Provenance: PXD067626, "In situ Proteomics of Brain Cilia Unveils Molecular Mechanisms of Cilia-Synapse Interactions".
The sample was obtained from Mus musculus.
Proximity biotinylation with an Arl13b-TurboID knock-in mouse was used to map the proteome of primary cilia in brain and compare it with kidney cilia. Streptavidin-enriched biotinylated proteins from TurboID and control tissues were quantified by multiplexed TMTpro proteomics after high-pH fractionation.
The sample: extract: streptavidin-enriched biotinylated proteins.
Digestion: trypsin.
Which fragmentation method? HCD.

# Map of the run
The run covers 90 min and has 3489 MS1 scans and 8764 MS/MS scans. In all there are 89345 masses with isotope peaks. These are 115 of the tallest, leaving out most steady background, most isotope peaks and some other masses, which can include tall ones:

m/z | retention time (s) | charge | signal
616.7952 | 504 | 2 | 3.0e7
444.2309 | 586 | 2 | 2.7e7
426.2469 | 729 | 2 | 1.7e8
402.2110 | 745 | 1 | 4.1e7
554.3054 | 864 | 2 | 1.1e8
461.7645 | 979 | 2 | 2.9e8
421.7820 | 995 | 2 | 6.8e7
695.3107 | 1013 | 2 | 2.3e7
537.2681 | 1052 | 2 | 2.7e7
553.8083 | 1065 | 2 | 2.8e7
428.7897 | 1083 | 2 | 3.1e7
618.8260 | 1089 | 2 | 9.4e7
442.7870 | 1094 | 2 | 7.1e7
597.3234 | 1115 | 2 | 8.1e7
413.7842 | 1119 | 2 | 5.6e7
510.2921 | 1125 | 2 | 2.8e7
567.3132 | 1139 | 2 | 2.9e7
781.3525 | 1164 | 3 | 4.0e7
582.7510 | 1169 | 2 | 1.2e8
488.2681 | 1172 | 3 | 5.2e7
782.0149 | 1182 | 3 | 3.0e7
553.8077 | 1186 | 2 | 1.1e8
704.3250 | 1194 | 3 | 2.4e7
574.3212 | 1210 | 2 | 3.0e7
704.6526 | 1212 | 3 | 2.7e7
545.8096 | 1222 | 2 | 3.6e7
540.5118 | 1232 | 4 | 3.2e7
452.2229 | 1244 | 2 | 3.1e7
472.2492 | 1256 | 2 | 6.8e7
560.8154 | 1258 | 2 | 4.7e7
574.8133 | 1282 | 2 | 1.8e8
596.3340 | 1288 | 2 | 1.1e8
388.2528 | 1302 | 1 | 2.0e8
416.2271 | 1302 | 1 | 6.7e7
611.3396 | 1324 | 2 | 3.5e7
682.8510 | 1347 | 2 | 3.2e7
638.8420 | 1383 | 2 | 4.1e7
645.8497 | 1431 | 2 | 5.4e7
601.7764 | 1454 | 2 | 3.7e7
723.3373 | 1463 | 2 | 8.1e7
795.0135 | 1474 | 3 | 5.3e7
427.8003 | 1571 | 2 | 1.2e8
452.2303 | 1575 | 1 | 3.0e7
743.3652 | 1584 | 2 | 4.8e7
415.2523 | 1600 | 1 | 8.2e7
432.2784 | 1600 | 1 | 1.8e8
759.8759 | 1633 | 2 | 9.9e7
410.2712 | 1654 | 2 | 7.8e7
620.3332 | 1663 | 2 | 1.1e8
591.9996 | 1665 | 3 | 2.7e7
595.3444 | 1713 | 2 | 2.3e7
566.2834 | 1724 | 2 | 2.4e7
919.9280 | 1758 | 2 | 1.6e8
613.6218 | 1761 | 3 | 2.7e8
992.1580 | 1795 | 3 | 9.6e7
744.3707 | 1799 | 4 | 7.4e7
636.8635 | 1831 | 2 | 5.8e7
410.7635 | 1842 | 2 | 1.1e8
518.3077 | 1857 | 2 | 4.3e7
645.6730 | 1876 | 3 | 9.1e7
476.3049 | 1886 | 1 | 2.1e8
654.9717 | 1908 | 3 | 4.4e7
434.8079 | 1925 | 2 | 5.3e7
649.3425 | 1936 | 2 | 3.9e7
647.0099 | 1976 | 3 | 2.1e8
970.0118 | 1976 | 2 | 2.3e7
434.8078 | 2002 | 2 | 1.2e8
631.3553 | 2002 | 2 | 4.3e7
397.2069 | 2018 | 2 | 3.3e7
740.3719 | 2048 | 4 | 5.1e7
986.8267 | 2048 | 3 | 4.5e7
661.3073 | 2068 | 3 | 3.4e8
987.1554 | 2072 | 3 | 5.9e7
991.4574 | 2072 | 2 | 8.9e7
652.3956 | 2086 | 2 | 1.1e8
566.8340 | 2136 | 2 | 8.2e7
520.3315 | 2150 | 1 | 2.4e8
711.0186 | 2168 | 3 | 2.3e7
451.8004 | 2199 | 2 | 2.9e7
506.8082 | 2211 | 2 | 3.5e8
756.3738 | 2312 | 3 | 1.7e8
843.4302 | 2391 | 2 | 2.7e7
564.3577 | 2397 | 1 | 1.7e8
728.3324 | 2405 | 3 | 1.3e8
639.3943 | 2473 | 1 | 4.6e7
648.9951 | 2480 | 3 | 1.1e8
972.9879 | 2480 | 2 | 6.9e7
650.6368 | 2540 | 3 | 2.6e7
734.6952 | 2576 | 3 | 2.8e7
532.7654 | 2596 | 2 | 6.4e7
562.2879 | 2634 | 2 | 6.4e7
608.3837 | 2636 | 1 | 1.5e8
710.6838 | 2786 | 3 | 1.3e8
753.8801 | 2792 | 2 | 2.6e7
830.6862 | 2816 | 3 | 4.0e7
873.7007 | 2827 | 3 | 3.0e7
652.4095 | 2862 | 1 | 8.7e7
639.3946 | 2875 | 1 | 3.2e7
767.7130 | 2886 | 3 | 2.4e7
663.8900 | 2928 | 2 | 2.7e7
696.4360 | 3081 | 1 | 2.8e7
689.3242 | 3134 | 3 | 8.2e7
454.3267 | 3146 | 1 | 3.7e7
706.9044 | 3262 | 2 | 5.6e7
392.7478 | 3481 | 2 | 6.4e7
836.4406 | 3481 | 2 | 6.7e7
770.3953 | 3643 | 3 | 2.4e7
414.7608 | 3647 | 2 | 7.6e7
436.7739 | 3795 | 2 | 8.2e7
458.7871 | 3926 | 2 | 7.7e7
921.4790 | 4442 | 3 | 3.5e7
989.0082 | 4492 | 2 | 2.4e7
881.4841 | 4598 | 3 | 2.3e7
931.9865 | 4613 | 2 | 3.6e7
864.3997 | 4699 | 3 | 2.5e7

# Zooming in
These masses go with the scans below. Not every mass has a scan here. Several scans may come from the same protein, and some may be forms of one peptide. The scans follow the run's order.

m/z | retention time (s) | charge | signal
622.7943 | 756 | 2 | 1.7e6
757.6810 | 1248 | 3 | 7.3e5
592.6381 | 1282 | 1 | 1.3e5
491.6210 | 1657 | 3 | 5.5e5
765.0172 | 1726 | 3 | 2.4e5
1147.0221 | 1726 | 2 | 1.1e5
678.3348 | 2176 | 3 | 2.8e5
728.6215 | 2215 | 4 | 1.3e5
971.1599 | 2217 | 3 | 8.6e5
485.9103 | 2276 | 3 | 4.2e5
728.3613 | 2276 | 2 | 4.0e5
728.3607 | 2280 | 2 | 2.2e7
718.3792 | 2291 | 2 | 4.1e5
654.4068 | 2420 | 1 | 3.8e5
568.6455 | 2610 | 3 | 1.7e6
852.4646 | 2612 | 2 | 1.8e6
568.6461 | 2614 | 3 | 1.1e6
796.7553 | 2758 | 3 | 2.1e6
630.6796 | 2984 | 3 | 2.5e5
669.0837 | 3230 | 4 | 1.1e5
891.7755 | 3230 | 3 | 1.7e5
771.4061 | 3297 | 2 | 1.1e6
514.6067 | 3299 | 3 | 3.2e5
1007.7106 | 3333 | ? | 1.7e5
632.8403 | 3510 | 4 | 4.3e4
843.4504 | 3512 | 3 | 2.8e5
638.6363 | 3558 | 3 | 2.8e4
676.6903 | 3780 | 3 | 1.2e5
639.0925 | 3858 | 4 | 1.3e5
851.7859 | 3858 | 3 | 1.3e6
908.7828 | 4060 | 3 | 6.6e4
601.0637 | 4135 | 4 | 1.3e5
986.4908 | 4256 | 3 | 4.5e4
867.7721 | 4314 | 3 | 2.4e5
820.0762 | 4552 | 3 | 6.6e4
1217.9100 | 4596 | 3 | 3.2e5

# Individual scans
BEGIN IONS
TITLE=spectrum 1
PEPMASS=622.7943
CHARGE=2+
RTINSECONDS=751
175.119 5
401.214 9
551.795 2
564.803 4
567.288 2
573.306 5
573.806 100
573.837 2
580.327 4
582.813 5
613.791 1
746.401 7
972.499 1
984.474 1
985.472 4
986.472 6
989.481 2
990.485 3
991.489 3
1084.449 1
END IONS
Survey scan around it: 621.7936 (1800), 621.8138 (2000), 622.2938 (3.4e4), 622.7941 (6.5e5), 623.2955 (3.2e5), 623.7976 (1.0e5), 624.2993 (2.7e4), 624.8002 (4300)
Proposed sequence: [TMTpro]-SSTPS[Phospho]PER (long shot)
Labelled peaks: 175.119 y1, 401.214 y3, 580.327 b3, 567.288 y5-98, 746.401 b5-98, 972.499 b7-98, 573.806 parent-98^2+, 613.791 parent-18^2+

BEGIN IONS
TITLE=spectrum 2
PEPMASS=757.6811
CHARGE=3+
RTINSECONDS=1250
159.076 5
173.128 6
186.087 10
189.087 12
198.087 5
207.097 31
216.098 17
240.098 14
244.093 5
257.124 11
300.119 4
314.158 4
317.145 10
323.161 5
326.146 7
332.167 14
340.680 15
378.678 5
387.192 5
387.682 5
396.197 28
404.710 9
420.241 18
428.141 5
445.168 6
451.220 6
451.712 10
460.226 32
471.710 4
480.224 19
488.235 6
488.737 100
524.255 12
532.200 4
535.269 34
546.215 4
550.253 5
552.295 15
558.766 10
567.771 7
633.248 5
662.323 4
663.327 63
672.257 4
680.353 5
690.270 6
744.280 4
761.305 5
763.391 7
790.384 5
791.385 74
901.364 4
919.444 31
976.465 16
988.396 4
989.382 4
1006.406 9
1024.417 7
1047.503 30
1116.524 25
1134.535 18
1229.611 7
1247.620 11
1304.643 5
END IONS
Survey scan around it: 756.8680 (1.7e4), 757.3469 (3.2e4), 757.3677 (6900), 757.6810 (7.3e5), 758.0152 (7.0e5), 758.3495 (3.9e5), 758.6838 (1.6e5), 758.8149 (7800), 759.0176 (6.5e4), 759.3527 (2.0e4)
Proposed sequence: [TMTpro]-DDQQQGASLGTSQDNSQTS (near certain)
Labelled peaks: 207.097 y2, 1024.417 y10, 420.241 b1, 535.269 b2, 663.327 b3, 791.385 b4, 919.444 b5, 976.465 b6, 1047.503 b7, 1134.535 b8, 1247.620 b9, 1304.643 b10, 189.087 y2-18, 317.145 y3-18, 633.248 y6-18, 761.305 y7-18, 1006.406 y10-18, 1116.524 b8-18, 1229.611 b9-18, 763.391 a4, 159.076 internal-AS, 186.087 internal-QG, 198.087 internal-SQ-18, 216.098 internal-SQ, 244.093 internal-DQ, 257.124 internal-QQ, 445.168 internal-SQDN

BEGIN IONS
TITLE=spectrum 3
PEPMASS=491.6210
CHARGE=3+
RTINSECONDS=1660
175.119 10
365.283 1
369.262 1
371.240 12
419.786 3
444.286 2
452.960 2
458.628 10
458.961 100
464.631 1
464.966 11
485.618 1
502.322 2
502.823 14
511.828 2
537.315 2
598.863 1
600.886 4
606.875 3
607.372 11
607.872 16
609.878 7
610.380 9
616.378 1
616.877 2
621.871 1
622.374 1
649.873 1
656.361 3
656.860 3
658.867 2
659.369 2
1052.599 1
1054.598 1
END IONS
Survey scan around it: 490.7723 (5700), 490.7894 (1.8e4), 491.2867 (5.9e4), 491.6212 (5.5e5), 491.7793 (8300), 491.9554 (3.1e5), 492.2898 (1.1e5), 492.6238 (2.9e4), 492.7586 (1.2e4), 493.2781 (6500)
Proposed sequence: [TMTpro]-K[TMTpro]TPS[Phospho]PVR (very likely)
Labelled peaks: 175.119 y1, 371.240 y3, 369.262 b1^2+, 419.786 b2^2+, 649.873 b6^2+, 537.315 y5-98, 502.823 b4-98^2+, 600.886 b6-98^2+, 458.961 parent-98^3+, 485.618 parent-18^3+

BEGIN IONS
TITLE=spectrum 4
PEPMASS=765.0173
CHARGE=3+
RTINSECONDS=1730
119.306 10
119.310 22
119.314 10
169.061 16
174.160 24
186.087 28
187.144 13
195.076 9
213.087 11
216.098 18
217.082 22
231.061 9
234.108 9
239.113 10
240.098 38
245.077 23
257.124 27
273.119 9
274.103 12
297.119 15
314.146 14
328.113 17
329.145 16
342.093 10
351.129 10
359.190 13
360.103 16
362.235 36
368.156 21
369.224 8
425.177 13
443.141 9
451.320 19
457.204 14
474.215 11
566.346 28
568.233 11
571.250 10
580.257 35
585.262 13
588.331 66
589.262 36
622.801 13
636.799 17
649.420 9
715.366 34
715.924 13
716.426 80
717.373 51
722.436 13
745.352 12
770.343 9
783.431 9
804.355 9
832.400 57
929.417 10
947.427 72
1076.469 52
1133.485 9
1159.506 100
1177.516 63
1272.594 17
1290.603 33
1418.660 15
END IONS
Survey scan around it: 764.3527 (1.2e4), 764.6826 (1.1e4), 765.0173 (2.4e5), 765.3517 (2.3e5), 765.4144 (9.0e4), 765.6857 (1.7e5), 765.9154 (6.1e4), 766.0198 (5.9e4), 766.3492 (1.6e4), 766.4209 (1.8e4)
Proposed sequence: [TMTpro]-GPEEDDETIQAEQQQGQS (near certain)
Labelled peaks: 234.108 y2, 362.235 b1, 588.331 b3, 717.373 b4, 832.400 b5, 947.427 b6, 1076.469 b7, 1177.516 b8, 1290.603 b9, 1418.660 b10, 216.098 y2-18, 217.082 y2-17, 273.119 y3-18, 274.103 y3-17, 929.417 b6-18, 1159.506 b8-18, 1272.594 b9-18, 186.087 internal-QG, 231.061 internal-DD, 245.077 internal-ED, 257.124 internal-QQ, 314.146 internal-QQG, 329.145 internal-QAE, 342.093 internal-EDD-18, 360.103 internal-EDD, 457.204 internal-QAEQ

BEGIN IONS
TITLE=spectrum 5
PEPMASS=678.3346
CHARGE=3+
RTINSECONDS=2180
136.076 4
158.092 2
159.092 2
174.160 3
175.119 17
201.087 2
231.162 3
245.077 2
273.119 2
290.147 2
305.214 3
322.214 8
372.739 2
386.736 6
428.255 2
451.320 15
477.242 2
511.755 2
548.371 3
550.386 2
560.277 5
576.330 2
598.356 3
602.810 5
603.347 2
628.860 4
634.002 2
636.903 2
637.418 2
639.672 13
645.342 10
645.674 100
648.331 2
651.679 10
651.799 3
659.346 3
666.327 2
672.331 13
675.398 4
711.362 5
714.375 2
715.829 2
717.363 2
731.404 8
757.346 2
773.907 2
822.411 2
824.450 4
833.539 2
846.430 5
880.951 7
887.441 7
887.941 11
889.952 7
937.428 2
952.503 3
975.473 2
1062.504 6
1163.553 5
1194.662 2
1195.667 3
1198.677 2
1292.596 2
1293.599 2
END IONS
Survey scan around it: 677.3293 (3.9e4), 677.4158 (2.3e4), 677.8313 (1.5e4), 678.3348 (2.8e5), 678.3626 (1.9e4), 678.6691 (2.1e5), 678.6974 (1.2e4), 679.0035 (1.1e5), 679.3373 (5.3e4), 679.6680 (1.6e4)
Proposed sequence: [TMTpro]-RIS[Phospho]ETSEDQTLVDR (near certain)
Labelled peaks: 175.119 y1, 290.147 y2, 603.347 y5, 731.404 y6, 846.430 y7, 975.473 y8, 1062.504 y9, 1163.553 y10, 1292.596 y11, 231.162 b1^2+, 651.799 b8^2+, 715.829 b9^2+, 158.092 y1-17, 273.119 y2-17, 714.375 y6-17, 322.214 b3-98^2+, 386.736 b4-98^2+, 477.242 b5-18^2+, 602.810 b8-98^2+, 717.363 b10-98^2+, 757.346 b10-18^2+, 773.907 b11-98^2+, 880.951 b13-98^2+, 645.674 parent-98^3+, 672.331 parent-18^3+, 245.077 internal-ED, 305.214 intact tag, 1293.599 y11 13C

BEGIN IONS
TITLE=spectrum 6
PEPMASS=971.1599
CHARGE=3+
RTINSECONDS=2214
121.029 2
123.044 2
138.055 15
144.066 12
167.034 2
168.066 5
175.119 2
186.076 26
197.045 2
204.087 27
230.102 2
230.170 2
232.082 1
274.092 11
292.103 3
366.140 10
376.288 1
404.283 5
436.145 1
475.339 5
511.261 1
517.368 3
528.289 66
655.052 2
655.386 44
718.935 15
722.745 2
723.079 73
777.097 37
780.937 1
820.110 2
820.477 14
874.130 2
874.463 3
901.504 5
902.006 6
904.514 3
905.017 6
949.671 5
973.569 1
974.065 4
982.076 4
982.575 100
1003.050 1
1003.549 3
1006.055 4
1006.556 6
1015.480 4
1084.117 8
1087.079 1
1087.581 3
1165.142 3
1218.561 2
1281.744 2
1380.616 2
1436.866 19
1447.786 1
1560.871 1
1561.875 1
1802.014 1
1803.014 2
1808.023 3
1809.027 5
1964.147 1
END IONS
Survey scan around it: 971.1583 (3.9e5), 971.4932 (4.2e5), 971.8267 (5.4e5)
Proposed sequence: [TMTpro]-VIK[TMTpro]PTSSDPAQGR + O-linked sugar of composition HexNAc1Hex1NeuAc2 (+947.323 Da) (site open) (very likely)
Labelled peaks: 175.119 y1, 528.289 y5, 1015.480 y10, 1447.786 y11, 1560.871 y12, 780.937 y12^2+, 404.283 b1, 517.368 b2, 949.671 b3, 475.339 b3^2+, 1436.866 b8, 718.935 b8^2+, 511.261 y5-17, 376.288 a1, 138.055 HexNAc fragment oxonium, 144.066 HexNAc fragment oxonium, 168.066 HexNAc-2H2O oxonium, 186.076 HexNAc-H2O oxonium, 204.087 HexNAc oxonium, 274.092 NeuAc-H2O oxonium, 292.103 NeuAc oxonium, 366.140 HexHexNAc oxonium, 655.386 Y0^3+, 723.079 Y1^3+, 982.575 Y0^2+, 1084.117 Y1^2+, 1964.147 Y0, 1561.875 y12 13C

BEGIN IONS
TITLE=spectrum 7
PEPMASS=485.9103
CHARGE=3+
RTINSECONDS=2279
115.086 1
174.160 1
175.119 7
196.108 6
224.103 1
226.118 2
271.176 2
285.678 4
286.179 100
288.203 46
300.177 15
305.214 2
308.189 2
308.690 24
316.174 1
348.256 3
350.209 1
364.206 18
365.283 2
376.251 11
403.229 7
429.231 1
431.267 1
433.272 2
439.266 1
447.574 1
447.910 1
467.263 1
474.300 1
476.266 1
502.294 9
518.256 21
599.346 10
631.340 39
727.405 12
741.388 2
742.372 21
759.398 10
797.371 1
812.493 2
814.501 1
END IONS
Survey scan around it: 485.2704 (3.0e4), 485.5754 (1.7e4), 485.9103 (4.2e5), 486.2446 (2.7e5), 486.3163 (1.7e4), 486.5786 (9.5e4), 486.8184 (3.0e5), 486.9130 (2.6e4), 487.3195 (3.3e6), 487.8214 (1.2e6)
Proposed sequence: [TMTpro]-AGS[Phospho]PQLDDIR (near certain)
Labelled peaks: 175.119 y1, 288.203 y2, 403.229 y3, 518.256 y4, 631.340 y5, 316.174 y5^2+, 759.398 y6, 376.251 b1, 433.272 b2, 271.176 y2-17, 741.388 y6-18, 742.372 y6-17, 502.294 b3-98, 599.346 b4-98, 727.405 b5-98, 348.256 a1, 226.118 internal-PQ, 305.214 intact tag

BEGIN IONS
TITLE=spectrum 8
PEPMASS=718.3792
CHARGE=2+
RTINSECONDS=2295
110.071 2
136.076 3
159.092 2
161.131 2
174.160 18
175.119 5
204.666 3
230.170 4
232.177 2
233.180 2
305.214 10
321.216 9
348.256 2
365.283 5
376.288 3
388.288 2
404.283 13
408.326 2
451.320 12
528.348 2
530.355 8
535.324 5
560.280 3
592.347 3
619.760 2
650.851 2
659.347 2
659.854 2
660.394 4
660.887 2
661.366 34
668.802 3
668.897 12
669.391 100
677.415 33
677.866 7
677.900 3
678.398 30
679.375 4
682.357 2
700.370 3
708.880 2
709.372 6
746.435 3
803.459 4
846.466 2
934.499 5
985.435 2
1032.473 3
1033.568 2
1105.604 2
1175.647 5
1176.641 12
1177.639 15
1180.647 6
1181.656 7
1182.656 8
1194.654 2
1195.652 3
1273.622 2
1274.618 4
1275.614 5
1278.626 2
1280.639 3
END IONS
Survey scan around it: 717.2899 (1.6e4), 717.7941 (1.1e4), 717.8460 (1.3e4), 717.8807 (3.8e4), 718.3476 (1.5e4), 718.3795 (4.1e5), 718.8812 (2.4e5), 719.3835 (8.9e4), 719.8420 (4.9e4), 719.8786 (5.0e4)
Proposed sequence: [TMTpro]-VMGS[Phospho]PEK[TMTpro] (very likely)
Labelled peaks: 451.320 y1, 677.415 y3, 1032.473 y6, 404.283 b1, 535.324 b2, 592.347 b3, 985.435 b6, 660.394 y3-17, 746.435 y4-98, 803.459 y5-98, 934.499 y6-98, 661.366 b4-98, 376.288 a1, 669.391 parent-98^2+, 709.372 parent-18^2+, 305.214 intact tag

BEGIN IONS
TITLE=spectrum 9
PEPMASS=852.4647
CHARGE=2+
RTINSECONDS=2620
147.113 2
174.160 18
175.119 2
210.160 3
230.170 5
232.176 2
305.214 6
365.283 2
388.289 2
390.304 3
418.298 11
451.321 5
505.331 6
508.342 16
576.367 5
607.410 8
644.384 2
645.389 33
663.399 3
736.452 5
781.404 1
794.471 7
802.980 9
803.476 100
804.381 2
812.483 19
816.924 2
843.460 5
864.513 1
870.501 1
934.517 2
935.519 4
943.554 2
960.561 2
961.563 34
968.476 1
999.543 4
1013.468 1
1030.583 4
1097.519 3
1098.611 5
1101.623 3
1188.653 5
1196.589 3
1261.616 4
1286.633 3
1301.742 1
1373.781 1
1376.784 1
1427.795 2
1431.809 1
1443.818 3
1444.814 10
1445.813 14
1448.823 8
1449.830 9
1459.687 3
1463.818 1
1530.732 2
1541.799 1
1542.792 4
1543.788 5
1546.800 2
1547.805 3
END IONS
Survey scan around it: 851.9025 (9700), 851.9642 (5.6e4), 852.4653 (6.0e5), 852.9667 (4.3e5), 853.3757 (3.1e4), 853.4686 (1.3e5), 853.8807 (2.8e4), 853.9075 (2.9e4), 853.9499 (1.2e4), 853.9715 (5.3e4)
Proposed sequence: [TMTpro]-LSAS[Phospho]PQEVGK[TMTpro] (near certain)
Labelled peaks: 451.321 y1, 508.342 y2, 607.410 y3, 736.452 y4, 864.513 y5, 961.563 y6, 1286.633 y9, 418.298 b1, 505.331 b2, 576.367 b3, 968.476 b6, 1097.519 b7, 1196.589 b8, 943.554 y6-18, 1030.583 y7-98, 1101.623 y8-98, 1188.653 y9-98, 645.389 b4-98, 870.501 b6-98, 999.543 b7-98, 1098.611 b8-98, 390.304 a1, 803.476 parent-98^2+, 843.460 parent-18^2+, 305.214 intact tag

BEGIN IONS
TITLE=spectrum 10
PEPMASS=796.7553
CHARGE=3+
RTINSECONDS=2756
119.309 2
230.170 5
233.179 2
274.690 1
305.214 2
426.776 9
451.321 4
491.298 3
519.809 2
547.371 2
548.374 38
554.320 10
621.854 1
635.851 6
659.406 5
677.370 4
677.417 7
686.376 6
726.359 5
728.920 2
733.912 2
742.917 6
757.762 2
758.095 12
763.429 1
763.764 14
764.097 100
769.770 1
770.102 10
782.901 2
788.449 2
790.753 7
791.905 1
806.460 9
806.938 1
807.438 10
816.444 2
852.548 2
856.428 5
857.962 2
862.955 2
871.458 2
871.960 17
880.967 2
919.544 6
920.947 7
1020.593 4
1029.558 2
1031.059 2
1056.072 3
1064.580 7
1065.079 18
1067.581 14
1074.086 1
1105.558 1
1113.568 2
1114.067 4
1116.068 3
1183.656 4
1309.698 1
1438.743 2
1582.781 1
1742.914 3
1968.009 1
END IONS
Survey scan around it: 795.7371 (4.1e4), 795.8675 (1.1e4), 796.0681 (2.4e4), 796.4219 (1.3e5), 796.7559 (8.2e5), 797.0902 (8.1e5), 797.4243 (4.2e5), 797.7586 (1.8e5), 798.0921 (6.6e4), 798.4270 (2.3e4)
Proposed sequence: [TMTpro]-K[TMTpro]DEGS[Phospho]YTLEEPK[TMTpro] (near certain)
Labelled peaks: 451.321 y1, 548.374 y2, 274.690 y2^2+, 677.417 y3, 806.460 y4, 919.544 y5, 1020.593 y6, 1183.656 y7, 852.548 b2, 426.776 b2^2+, 491.298 b3^2+, 519.809 b4^2+, 791.905 b8^2+, 856.428 b9^2+, 920.947 b10^2+, 659.406 y3-18, 788.449 y4-18, 1309.698 y9-98, 1438.743 y10-98, 554.320 b5-98^2+, 635.851 b6-98^2+, 686.376 b7-98^2+, 726.359 b7-18^2+, 742.917 b8-98^2+, 782.901 b8-18^2+, 807.438 b9-98^2+, 1742.914 b10-98, 871.960 b10-98^2+, 764.097 parent-98^3+, 790.753 parent-18^3+, 305.214 intact tag

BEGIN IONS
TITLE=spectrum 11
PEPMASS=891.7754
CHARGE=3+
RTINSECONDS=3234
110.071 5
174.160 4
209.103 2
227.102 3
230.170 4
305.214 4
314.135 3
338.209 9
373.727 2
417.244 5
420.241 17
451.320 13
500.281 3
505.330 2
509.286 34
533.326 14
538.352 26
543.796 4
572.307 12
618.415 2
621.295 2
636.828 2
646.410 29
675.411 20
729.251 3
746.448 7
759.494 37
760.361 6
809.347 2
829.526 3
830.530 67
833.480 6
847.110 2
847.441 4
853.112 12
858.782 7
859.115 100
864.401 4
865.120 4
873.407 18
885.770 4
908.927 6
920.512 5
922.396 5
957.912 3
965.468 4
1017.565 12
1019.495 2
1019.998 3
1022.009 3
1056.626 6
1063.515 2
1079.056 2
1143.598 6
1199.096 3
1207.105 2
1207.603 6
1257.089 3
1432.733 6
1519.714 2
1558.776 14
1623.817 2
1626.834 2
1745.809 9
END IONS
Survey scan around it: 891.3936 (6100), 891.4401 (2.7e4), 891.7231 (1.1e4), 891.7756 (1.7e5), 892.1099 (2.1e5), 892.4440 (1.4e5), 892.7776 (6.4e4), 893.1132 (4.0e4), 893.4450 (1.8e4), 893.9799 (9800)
Proposed sequence: [TMTpro]-DIILAPESC[Carbamidomethyl]EGS[Phospho]PSSAHSK[TMTpro] (near certain)
Labelled peaks: 451.320 y1, 538.352 y2, 675.411 y3, 338.209 y3^2+, 746.448 y4, 373.727 y4^2+, 833.480 y5, 417.244 y5^2+, 920.512 y6, 1017.565 y7, 509.286 y7^2+, 621.295 y9^2+, 809.347 y12^2+, 922.396 y14^2+, 957.912 y15^2+, 420.241 b1, 533.326 b2, 646.410 b3, 759.494 b4, 830.530 b5, 1056.626 b7, 1432.733 b10, 500.281 y7-18^2+, 543.796 y8-98^2+, 1143.598 y9-98, 572.307 y9-98^2+, 636.828 y10-98^2+, 1519.714 y12-98, 760.361 y12-98^2+, 1745.809 y14-98, 873.407 y14-98^2+, 908.927 y15-98^2+, 965.468 y16-98^2+, 1022.009 y17-98^2+, 1558.776 b12-98, 1019.495 b17-98^2+, 505.330 a2, 618.415 a3, 859.115 parent-98^3+, 885.770 parent-18^3+, 209.103 internal-AH, 227.102 internal-PE, 314.135 internal-PES, 110.071 imm H, 305.214 intact tag, 1019.998 b17-98^2+ 13C

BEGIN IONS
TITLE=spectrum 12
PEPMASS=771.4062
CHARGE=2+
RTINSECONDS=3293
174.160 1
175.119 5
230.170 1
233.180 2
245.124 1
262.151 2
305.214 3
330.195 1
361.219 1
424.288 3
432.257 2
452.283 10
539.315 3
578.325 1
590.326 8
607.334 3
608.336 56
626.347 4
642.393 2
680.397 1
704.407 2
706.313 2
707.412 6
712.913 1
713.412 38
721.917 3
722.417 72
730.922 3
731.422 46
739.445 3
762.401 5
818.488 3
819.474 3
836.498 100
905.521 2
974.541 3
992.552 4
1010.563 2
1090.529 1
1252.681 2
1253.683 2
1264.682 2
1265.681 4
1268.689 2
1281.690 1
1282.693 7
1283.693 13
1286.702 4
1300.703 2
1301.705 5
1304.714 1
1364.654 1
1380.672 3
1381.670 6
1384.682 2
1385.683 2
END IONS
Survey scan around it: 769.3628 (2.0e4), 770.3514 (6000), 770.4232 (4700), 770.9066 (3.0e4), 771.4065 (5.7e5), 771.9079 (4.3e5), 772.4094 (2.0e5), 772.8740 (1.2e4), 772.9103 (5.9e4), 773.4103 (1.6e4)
Proposed sequence: [TMTpro]-FSS[Phospho]PPPLAVSR (near certain)
Labelled peaks: 175.119 y1, 262.151 y2, 361.219 y3, 432.257 y4, 642.393 y6, 739.445 y7, 836.498 y8, 1090.529 y10, 452.283 b1, 539.315 b2, 706.313 b3, 245.124 y2-17, 818.488 y8-18, 819.474 y8-17, 905.521 y9-98, 992.552 y10-98, 608.336 b3-98, 424.288 a1, 722.417 parent-98^2+, 762.401 parent-18^2+, 305.214 intact tag

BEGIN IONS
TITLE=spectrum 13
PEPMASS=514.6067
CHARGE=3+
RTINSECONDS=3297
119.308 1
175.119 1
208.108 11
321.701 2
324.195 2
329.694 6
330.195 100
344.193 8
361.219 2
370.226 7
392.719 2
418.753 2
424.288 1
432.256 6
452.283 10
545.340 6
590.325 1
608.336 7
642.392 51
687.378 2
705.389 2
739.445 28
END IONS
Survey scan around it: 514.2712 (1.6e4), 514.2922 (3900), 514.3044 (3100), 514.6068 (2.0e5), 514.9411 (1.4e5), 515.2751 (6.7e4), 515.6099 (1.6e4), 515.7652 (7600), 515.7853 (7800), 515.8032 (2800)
The same neutral mass as scan 12, in a different charge state and at about the same time. Recurring here: scan 12's b1, y1, y3, y4, y6 and y7.
Proposed sequence: [TMTpro]-FSS[Phospho]PPPLAVSR (likely); [TMTpro]-FS[Phospho]SPPPLAVSR (long shot)
These differ only in where the modification sits.
Labelled peaks, assuming the first: 175.119 y1, 361.219 y3, 432.256 y4, 545.340 y5, 642.392 y6, 321.701 y6^2+, 739.445 y7, 370.226 y7^2+, 418.753 y8^2+, 452.283 b1, 344.193 y3-17, 608.336 b3-98, 705.389 b4-98, 424.288 a1

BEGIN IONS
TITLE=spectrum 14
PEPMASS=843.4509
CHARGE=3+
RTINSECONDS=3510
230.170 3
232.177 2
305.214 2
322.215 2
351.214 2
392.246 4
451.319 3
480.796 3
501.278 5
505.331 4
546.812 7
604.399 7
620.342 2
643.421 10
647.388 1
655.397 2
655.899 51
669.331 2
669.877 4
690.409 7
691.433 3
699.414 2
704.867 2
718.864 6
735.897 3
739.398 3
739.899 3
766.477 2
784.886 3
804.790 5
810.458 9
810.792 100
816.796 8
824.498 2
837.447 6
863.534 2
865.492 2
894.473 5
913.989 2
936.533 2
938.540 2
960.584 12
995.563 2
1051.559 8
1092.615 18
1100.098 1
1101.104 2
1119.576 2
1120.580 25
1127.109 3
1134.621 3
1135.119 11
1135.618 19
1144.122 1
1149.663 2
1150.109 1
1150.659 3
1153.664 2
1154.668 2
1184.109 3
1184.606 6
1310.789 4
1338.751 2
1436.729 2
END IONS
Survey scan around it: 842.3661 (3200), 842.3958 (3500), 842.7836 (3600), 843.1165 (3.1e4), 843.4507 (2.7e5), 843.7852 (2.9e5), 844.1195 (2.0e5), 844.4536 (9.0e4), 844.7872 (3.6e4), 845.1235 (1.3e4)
Proposed sequence: [TMTpro]-SLVSSSADS[Phospho]PPRPPPAFK[TMTpro] (near certain)
Labelled peaks: 451.319 y1, 766.477 y4, 863.534 y5, 960.584 y6, 480.796 y6^2+, 1310.789 y9, 655.899 y9^2+, 739.398 y10^2+, 392.246 b1, 505.331 b2, 604.399 b3, 691.433 b4, 865.492 b6, 936.533 b7, 1051.559 b8, 784.886 b12^2+, 647.388 y9-17^2+, 690.409 y10-98^2+, 913.989 y15-98^2+, 1120.580 b9-98, 735.897 b12-98^2+, 810.792 parent-98^3+, 837.447 parent-18^3+, 351.214 internal-PPR, 305.214 intact tag, 739.899 y10^2+ 13C

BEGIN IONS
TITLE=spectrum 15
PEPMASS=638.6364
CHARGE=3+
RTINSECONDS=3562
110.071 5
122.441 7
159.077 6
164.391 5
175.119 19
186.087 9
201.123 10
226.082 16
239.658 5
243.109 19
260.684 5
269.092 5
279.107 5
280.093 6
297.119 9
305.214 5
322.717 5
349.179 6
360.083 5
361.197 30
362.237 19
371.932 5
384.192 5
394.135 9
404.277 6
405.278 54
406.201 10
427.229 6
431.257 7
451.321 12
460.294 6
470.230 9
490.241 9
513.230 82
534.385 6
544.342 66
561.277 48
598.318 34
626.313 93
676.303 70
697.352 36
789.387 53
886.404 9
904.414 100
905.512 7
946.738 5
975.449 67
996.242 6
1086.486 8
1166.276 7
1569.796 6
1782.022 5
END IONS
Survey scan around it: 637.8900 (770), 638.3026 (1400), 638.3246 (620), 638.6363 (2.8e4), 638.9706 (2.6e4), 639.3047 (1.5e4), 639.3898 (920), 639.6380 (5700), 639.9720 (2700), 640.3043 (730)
Proposed sequence: [TMTpro]-GC[Trioxidation]LANQADLDAEWR (very likely)
Labelled peaks: 175.119 y1, 361.197 y2, 490.241 y3, 561.277 y4, 676.303 y5, 789.387 y6, 904.414 y7, 975.449 y8, 362.237 b1, 513.230 b2, 626.313 b3, 697.352 b4, 886.404 y7-18, 1086.486 y9-17, 598.318 a3, 186.087 internal-AN, 243.109 internal-NQ, 427.229 internal-LANQ, 305.214 intact tag

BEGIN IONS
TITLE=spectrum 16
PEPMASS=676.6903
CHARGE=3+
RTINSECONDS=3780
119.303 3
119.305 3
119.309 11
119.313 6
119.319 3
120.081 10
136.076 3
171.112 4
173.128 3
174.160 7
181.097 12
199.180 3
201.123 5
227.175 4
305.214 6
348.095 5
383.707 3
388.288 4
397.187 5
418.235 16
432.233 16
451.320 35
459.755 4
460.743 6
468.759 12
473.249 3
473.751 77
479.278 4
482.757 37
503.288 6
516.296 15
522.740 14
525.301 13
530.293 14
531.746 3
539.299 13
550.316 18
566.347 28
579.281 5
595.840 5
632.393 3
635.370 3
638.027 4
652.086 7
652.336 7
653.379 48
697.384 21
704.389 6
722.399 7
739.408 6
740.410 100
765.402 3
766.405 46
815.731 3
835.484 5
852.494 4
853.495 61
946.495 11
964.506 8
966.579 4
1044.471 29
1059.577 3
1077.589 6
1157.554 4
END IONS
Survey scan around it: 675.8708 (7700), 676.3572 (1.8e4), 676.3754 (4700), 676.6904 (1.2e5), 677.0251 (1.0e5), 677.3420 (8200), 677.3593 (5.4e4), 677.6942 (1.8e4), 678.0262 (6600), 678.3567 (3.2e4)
Proposed sequence: [TMTpro]-SSAFS[Phospho]PTILSSDK[TMTpro] (near certain)
Labelled peaks: 451.320 y1, 566.347 y2, 653.379 y3, 740.410 y4, 853.495 y5, 966.579 y6, 479.278 b2, 550.316 b3, 697.384 b4, 635.370 y3-18, 722.399 y4-18, 835.484 y5-18, 766.405 b5-98, 964.506 b7-98, 1044.471 b7-18, 1077.589 b8-98, 1157.554 b8-18, 173.128 internal-LS-28, 199.180 internal-IL-28, 201.123 internal-LS, 227.175 internal-IL, 120.081 imm F, 305.214 intact tag

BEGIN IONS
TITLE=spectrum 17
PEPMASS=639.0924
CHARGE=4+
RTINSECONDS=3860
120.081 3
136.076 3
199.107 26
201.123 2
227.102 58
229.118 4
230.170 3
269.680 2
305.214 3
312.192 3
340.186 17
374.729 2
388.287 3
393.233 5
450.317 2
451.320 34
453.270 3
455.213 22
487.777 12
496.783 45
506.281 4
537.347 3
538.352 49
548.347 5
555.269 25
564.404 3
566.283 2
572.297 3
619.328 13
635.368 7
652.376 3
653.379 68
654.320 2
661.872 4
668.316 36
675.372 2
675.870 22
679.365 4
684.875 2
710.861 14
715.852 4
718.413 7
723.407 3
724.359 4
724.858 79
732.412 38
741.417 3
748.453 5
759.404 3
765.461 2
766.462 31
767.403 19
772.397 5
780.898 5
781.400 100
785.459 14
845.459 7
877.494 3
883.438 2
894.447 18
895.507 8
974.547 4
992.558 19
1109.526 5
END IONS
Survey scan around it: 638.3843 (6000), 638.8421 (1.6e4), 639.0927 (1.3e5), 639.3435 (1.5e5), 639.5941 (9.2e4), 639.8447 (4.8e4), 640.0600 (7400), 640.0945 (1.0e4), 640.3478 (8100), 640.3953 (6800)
Proposed sequence: [TMTpro]-SRPAS[Phospho]PEPELLPELDSK[TMTpro] (near certain)
Labelled peaks: 451.320 y1, 538.352 y2, 269.680 y2^2+, 653.379 y3, 766.462 y4, 895.507 y5, 992.558 y6, 496.783 y6^2+, 548.347 b2, 883.438 b5, 1109.526 b7, 555.269 b7^2+, 668.316 b9^2+, 724.858 b10^2+, 781.400 b11^2+, 894.447 b13^2+, 635.368 y3-18, 748.453 y4-18, 374.729 y4-18^2+, 877.494 y5-18, 974.547 y6-18, 487.777 y6-18^2+, 785.459 b5-98, 393.233 b5-98^2+, 506.281 b7-98^2+, 619.328 b9-98^2+, 675.870 b10-98^2+, 715.852 b10-18^2+, 732.412 b11-98^2+, 772.397 b11-18^2+, 845.459 b13-98^2+, 199.107 internal-PE-28, 201.123 internal-LD-28, 227.102 internal-PE, 229.118 internal-LD, 340.186 internal-PEL, 453.270 internal-PELL, 455.213 internal-PELD, 566.283 internal-PEPEL, 679.365 internal-PEPELL, 305.214 intact tag

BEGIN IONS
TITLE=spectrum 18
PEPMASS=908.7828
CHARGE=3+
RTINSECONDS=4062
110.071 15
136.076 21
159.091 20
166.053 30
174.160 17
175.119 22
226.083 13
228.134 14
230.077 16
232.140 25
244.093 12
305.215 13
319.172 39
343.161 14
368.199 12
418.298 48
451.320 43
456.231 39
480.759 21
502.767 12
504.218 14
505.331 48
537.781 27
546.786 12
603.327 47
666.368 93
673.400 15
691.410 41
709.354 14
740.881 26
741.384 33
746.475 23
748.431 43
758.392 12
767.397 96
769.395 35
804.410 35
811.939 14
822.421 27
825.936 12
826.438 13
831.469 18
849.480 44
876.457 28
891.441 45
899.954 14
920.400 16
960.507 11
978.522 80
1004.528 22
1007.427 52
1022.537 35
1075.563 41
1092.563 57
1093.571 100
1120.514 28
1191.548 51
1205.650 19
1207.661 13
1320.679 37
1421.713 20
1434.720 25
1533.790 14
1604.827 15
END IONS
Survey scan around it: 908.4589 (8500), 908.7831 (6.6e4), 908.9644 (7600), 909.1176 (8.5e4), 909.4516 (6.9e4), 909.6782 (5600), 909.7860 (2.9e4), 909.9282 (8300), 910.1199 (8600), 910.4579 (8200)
Proposed sequence: [TMTpro]-LSWGTENLDNVALSSS[Phospho]PIHSGR (very likely)
Labelled peaks: 175.119 y1, 232.140 y2, 319.172 y3, 456.231 y4, 666.368 y6, 920.400 y8, 1007.427 y9, 504.218 y9^2+, 1120.514 y10, 1191.548 y11, 418.298 b1, 505.331 b2, 691.410 b3, 748.431 b4, 849.480 b5, 978.522 b6, 1092.563 b7, 1205.650 b8, 1320.679 b9, 1434.720 b10, 1533.790 b11, 1604.827 b12, 368.199 y7-98^2+, 822.421 y8-98, 1022.537 y10-98, 1093.571 y11-98, 1421.713 y14-98, 673.400 b3-18, 831.469 b5-18, 960.507 b6-18, 226.083 internal-EN-18, 228.134 internal-NL, 230.077 internal-DN, 244.093 internal-EN, 343.161 internal-NLD, 110.071 imm H, 159.091 imm W, 305.215 intact tag

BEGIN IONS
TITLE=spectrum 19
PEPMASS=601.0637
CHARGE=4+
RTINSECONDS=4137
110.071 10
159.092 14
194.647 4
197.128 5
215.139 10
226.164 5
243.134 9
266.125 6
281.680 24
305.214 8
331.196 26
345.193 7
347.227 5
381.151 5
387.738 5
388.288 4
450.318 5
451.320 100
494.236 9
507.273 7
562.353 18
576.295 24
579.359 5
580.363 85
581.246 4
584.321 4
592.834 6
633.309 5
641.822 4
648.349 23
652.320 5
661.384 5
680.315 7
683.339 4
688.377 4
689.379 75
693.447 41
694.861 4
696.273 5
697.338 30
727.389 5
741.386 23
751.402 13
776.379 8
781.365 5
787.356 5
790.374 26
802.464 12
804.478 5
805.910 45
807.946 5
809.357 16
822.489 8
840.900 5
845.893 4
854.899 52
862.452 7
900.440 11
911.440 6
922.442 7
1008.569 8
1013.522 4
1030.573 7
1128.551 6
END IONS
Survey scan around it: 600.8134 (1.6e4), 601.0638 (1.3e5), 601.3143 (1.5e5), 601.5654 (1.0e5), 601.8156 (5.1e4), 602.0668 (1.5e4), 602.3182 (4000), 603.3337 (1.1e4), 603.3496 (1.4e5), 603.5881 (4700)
Proposed sequence: [TMTpro]-SDS[Phospho]LILDHQWELEK[TMTpro] (likely); [TMTpro]-S[Phospho]DSLILDHQWELEK[TMTpro] (long shot)
These differ only in where the modification sits.
Labelled peaks, assuming the first: 451.320 y1, 226.164 y1^2+, 580.363 y2, 693.447 y3, 347.227 y3^2+, 822.489 y4, 1008.569 y5, 694.861 y8^2+, 751.402 y9^2+, 807.946 y10^2+, 507.273 b2, 787.356 b4, 900.440 b5, 1013.522 b6, 1128.551 b7, 633.309 b8^2+, 697.338 b9^2+, 790.374 b10^2+, 854.899 b11^2+, 911.440 b12^2+, 562.353 y2-18, 281.680 y2-18^2+, 804.478 y4-18, 576.295 b3-98, 689.379 b4-98, 802.464 b5-98, 1030.573 b7-98, 584.321 b8-98^2+, 648.349 b9-98^2+, 741.386 b10-98^2+, 781.365 b10-18^2+, 805.910 b11-98^2+, 845.893 b11-18^2+, 862.452 b12-98^2+, 215.139 internal-EL-28, 243.134 internal-EL, 266.125 internal-HQ, 381.151 internal-DHQ, 494.236 internal-LDHQ, 581.246 internal-HQWE, 110.071 imm H, 159.092 imm W, 305.214 intact tag

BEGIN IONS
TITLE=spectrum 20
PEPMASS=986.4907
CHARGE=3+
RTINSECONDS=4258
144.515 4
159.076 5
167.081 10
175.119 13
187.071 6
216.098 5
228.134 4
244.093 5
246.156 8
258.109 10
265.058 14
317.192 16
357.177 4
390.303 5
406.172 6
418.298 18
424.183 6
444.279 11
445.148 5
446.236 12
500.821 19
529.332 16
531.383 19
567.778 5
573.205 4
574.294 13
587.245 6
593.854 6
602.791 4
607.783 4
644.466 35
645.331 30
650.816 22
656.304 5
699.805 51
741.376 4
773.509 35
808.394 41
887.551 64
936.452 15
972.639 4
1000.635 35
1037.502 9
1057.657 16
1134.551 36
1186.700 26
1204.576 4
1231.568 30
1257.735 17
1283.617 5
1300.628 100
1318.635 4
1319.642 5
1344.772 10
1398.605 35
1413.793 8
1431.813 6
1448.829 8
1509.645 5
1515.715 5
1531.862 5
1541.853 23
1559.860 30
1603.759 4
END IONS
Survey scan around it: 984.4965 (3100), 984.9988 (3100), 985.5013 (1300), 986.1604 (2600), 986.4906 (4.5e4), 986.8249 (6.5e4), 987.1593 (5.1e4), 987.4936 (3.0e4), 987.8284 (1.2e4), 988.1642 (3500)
Proposed sequence: [TMTpro]-ILLENLGEASSQPS[Phospho]PTQYAQEAAR (near certain)
Labelled peaks: 175.119 y1, 246.156 y2, 317.192 y3, 446.236 y4, 574.294 y5, 645.331 y6, 808.394 y7, 936.452 y8, 1037.502 y9, 1134.551 y10, 567.778 y10^2+, 1398.605 y12, 699.805 y12^2+, 418.298 b1, 531.383 b2, 644.466 b3, 773.509 b4, 887.551 b5, 1000.635 b6, 1057.657 b7, 1186.700 b8, 1257.735 b9, 1344.772 b10, 1559.860 b12, 1300.628 y12-98, 650.816 y12-98^2+, 1509.645 y13-17, 1515.715 y14-98, 1413.793 b11-18, 1541.853 b12-18, 390.303 a1, 972.639 a6, 1531.862 a12, 159.076 internal-AS, 187.071 internal-GE, 216.098 internal-SQ, 228.134 internal-NL, 244.093 internal-EN, 258.109 internal-QE, 265.058 internal-PS[Phospho], 357.177 internal-LEN

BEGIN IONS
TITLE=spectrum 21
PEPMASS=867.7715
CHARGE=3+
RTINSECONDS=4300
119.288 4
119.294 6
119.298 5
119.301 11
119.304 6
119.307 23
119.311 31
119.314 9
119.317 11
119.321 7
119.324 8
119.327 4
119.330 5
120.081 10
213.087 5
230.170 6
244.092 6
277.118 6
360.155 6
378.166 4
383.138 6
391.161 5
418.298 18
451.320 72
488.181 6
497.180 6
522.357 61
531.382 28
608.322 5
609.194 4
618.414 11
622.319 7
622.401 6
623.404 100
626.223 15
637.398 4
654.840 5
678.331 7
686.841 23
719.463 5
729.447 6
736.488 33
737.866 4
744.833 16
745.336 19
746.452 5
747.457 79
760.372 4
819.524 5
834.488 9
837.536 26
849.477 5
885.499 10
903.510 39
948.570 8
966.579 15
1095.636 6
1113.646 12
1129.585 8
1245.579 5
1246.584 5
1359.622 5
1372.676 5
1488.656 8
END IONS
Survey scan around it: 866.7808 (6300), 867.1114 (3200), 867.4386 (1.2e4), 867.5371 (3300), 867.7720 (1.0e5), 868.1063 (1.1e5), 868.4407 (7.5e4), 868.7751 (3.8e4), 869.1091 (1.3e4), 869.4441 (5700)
Proposed sequence: [TMTpro]-LISESS[Phospho]PM[Oxidation]NEFETLTAK[TMTpro] (very likely)
Labelled peaks: 451.320 y1, 522.357 y2, 623.404 y3, 736.488 y4, 837.536 y5, 966.579 y6, 1113.646 y7, 418.298 b1, 531.382 b2, 618.414 b3, 747.457 b4, 834.488 b5, 1245.579 b8, 1359.622 b9, 1488.656 b10, 719.463 y4-17, 819.524 y5-18, 948.570 y6-18, 1095.636 y7-18, 729.447 b4-18, 903.510 b6-98, 244.092 internal-NE, 277.118 internal-EF, 360.155 internal-FET-18, 378.166 internal-FET, 391.161 internal-NEF, 488.181 internal-PM[Oxidation]NE, 120.081 imm F, 1246.584 b8 13C

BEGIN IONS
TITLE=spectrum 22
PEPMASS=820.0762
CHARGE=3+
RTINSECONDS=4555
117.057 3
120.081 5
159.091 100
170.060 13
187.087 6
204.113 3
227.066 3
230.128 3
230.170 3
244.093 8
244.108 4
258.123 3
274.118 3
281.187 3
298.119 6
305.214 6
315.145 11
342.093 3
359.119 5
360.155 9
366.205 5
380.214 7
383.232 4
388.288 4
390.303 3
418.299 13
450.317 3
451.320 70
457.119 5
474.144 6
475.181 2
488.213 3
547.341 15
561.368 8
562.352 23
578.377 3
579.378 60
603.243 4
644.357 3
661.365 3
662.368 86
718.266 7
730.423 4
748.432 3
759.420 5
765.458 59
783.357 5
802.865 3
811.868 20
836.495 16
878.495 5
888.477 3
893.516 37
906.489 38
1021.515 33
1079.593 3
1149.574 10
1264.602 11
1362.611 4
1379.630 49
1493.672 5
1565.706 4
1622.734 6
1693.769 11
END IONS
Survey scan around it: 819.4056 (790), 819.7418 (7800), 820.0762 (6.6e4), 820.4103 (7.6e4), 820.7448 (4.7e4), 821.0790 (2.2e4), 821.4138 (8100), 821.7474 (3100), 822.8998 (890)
Proposed sequence: [TMTpro]-IEDPFDQDDWGAWQK[TMTpro] (near certain)
Labelled peaks: 451.320 y1, 579.378 y2, 765.458 y3, 383.232 y3^2+, 836.495 y4, 893.516 y5, 1079.593 y6, 418.299 b1, 547.341 b2, 662.368 b3, 759.420 b4, 906.489 b5, 1021.515 b6, 1149.574 b7, 1264.602 b8, 1379.630 b9, 1565.706 b10, 1622.734 b11, 1693.769 b12, 561.368 y2-18, 562.352 y2-17, 748.432 y3-17, 644.357 b3-18, 888.477 b5-18, 1362.611 b9-17, 390.303 a1, 878.495 a5, 230.128 internal-AW-28, 244.093 internal-DQ, 244.108 internal-WG, 258.123 internal-AW, 315.145 internal-WQ, 359.119 internal-DQD, 360.155 internal-DPF, 474.144 internal-DQDD, 475.181 internal-DPFD, 488.213 internal-PFDQ, 603.243 internal-PFDQD, 718.266 internal-PFDQDD, 120.081 imm F, 159.091 imm W, 305.214 intact tag

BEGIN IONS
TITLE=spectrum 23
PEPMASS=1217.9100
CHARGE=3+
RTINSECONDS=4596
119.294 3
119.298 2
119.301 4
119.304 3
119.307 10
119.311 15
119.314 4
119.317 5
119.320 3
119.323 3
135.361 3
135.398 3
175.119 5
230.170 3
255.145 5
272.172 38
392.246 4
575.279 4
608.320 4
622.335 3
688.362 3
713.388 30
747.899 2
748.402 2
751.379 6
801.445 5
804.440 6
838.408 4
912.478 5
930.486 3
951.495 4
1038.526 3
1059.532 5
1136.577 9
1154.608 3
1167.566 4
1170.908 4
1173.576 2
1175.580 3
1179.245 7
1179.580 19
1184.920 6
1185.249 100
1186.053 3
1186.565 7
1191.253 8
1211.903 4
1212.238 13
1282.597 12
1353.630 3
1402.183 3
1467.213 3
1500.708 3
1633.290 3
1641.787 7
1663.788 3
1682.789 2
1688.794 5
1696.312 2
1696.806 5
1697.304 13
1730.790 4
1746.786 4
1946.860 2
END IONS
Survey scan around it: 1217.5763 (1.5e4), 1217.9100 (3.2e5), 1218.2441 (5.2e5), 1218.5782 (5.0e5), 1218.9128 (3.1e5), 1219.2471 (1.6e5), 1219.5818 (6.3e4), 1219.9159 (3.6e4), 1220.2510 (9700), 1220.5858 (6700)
Proposed sequence: [TMTpro]-STEESLSEDAFTESELS[Phospho]PIREELLSSEPR (near certain)
Labelled peaks: 175.119 y1, 272.172 y2, 575.279 y5, 688.362 y6, 801.445 y7, 930.486 y8, 1059.532 y9, 608.320 y10^2+, 713.388 y12^2+, 392.246 b1, 622.335 b3, 751.379 b4, 838.408 b5, 951.495 b6, 1038.526 b7, 1167.566 b8, 1282.597 b9, 1353.630 b10, 1500.708 b11, 1730.790 b13, 1946.860 b15, 255.145 y2-17, 912.478 y8-18, 747.899 y13-98^2+, 804.440 y14-98^2+, 1136.577 y20-98^2+, 1402.183 y25-98^2+, 1641.787 b27-98^2+, 1185.249 parent-98^3+, 1211.903 parent-18^3+, 1212.238 parent-17^3+, 748.402 y13-98^2+ 13C

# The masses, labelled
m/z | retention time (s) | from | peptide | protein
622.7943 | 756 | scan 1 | [TMTpro]-SSTPS[Phospho]PER (only a guess) | Vps13c, if the peptide is right
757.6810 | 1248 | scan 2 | [TMTpro]-DDQQQGASLGTSQDNSQTS | Acsbg1
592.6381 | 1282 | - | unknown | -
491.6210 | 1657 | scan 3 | [TMTpro]-K[TMTpro]TPS[Phospho]PVR | Kif1a
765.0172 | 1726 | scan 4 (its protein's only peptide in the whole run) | [TMTpro]-GPEEDDETIQAEQQQGQS | Ecsit (rests on one peptide)
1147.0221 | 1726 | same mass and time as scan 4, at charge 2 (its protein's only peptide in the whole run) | [TMTpro]-GPEEDDETIQAEQQQGQS | Ecsit (rests on one peptide)
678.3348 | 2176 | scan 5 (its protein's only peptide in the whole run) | [TMTpro]-RIS[Phospho]ETSEDQTLVDR | Hrh1 (rests on one peptide)
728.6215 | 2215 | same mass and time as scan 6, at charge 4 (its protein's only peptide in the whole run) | [TMTpro]-VIK[TMTpro]PTSSDPAQGR with O-linked sugar of composition HexNAc1Hex1NeuAc2 (+947.323 Da) (unlocalised) | Spock1 (rests on one peptide)
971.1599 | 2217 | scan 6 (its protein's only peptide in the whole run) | [TMTpro]-VIK[TMTpro]PTSSDPAQGR with O-linked sugar of composition HexNAc1Hex1NeuAc2 (+947.323 Da); the site is not settled | Spock1 (rests on one peptide)
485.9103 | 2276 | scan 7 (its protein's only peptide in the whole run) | [TMTpro]-AGS[Phospho]PQLDDIR | Eif2b5 (rests on one peptide)
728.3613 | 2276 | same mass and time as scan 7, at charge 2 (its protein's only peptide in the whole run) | [TMTpro]-AGS[Phospho]PQLDDIR | Eif2b5 (rests on one peptide)
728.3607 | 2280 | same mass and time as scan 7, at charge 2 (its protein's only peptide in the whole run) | [TMTpro]-AGS[Phospho]PQLDDIR | Eif2b5 (rests on one peptide)
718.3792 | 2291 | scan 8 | [TMTpro]-VMGS[Phospho]PEK[TMTpro] | Vps13c
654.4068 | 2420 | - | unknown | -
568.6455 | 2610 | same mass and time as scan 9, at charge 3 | [TMTpro]-LSAS[Phospho]PQEVGK[TMTpro] | Rtn4
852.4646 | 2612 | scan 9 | [TMTpro]-LSAS[Phospho]PQEVGK[TMTpro] | Rtn4
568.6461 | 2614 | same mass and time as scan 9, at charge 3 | [TMTpro]-LSAS[Phospho]PQEVGK[TMTpro] | Rtn4
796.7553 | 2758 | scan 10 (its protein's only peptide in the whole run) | [TMTpro]-K[TMTpro]DEGS[Phospho]YTLEEPK[TMTpro] | Sdc3 (rests on one peptide)
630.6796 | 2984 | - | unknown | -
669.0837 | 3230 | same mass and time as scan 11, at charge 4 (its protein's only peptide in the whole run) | [TMTpro]-DIILAPESC[Carbamidomethyl]EGS[Phospho]PSSAHSK[TMTpro] | Llgl1 (rests on one peptide)
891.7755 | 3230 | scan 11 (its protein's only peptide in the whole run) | [TMTpro]-DIILAPESC[Carbamidomethyl]EGS[Phospho]PSSAHSK[TMTpro] | Llgl1 (rests on one peptide)
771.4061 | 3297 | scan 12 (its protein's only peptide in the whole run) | [TMTpro]-FSS[Phospho]PPPLAVSR | Rasgrf2 (rests on one peptide)
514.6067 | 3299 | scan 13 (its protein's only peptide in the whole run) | [TMTpro]-FSS[Phospho]PPPLAVSR (site uncertain) | Rasgrf2 (rests on one peptide)
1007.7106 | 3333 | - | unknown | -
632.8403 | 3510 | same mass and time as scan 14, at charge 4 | [TMTpro]-SLVSSSADS[Phospho]PPRPPPAFK[TMTpro] | Rtn4
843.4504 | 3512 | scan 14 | [TMTpro]-SLVSSSADS[Phospho]PPRPPPAFK[TMTpro] | Rtn4
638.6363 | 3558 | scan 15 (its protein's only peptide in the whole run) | [TMTpro]-GC[Trioxidation]LANQADLDAEWR | Gpc1 (rests on one peptide)
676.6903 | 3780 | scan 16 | [TMTpro]-SSAFS[Phospho]PTILSSDK[TMTpro] | Kif21a
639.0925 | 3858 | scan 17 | [TMTpro]-SRPAS[Phospho]PEPELLPELDSK[TMTpro] | Kif1a
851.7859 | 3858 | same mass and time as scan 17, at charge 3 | [TMTpro]-SRPAS[Phospho]PEPELLPELDSK[TMTpro] | Kif1a
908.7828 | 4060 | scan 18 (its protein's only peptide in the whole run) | [TMTpro]-LSWGTENLDNVALSSS[Phospho]PIHSGR | Ank2 (rests on one peptide)
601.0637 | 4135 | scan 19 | [TMTpro]-SDS[Phospho]LILDHQWELEK[TMTpro] (site uncertain) | Kif1a
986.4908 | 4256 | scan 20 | [TMTpro]-ILLENLGEASSQPS[Phospho]PTQYAQEAAR | Vps13c
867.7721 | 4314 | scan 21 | [TMTpro]-LISESS[Phospho]PM[Oxidation]NEFETLTAK[TMTpro] | Kif21a
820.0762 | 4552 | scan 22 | [TMTpro]-IEDPFDQDDWGAWQK[TMTpro] | Eno1
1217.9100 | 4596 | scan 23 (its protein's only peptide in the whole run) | [TMTpro]-STEESLSEDAFTESELS[Phospho]PIREELLSSEPR | Oxr1 (rests on one peptide)

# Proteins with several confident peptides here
- Scans 3, 17 and 19: 3 peptides of Kinesin-like protein KIF1A (Kif1a, P33173). These scans cover residues 1373-1386 and 1533-1556 of its 1695 residues.
- Scans 8 and 20: 2 peptides of Intermembrane lipid transfer protein VPS13C (Vps13c, Q8BX70). These scans cover residues 1878-1901 and 2439-2445 of its 3748 residues. Scan 1 may belong here too.
- Scans 9 and 14: 2 peptides of Reticulon-4 (Rtn4, Q99P72). These scans cover residues 8-25 and 765-774 of its 1162 residues.
- Scans 16 and 21: 2 peptides of Kinesin-like protein KIF21A (Kif21a, Q9QXL2). These scans cover residues 253-269 and 520-532 of its 1672 residues.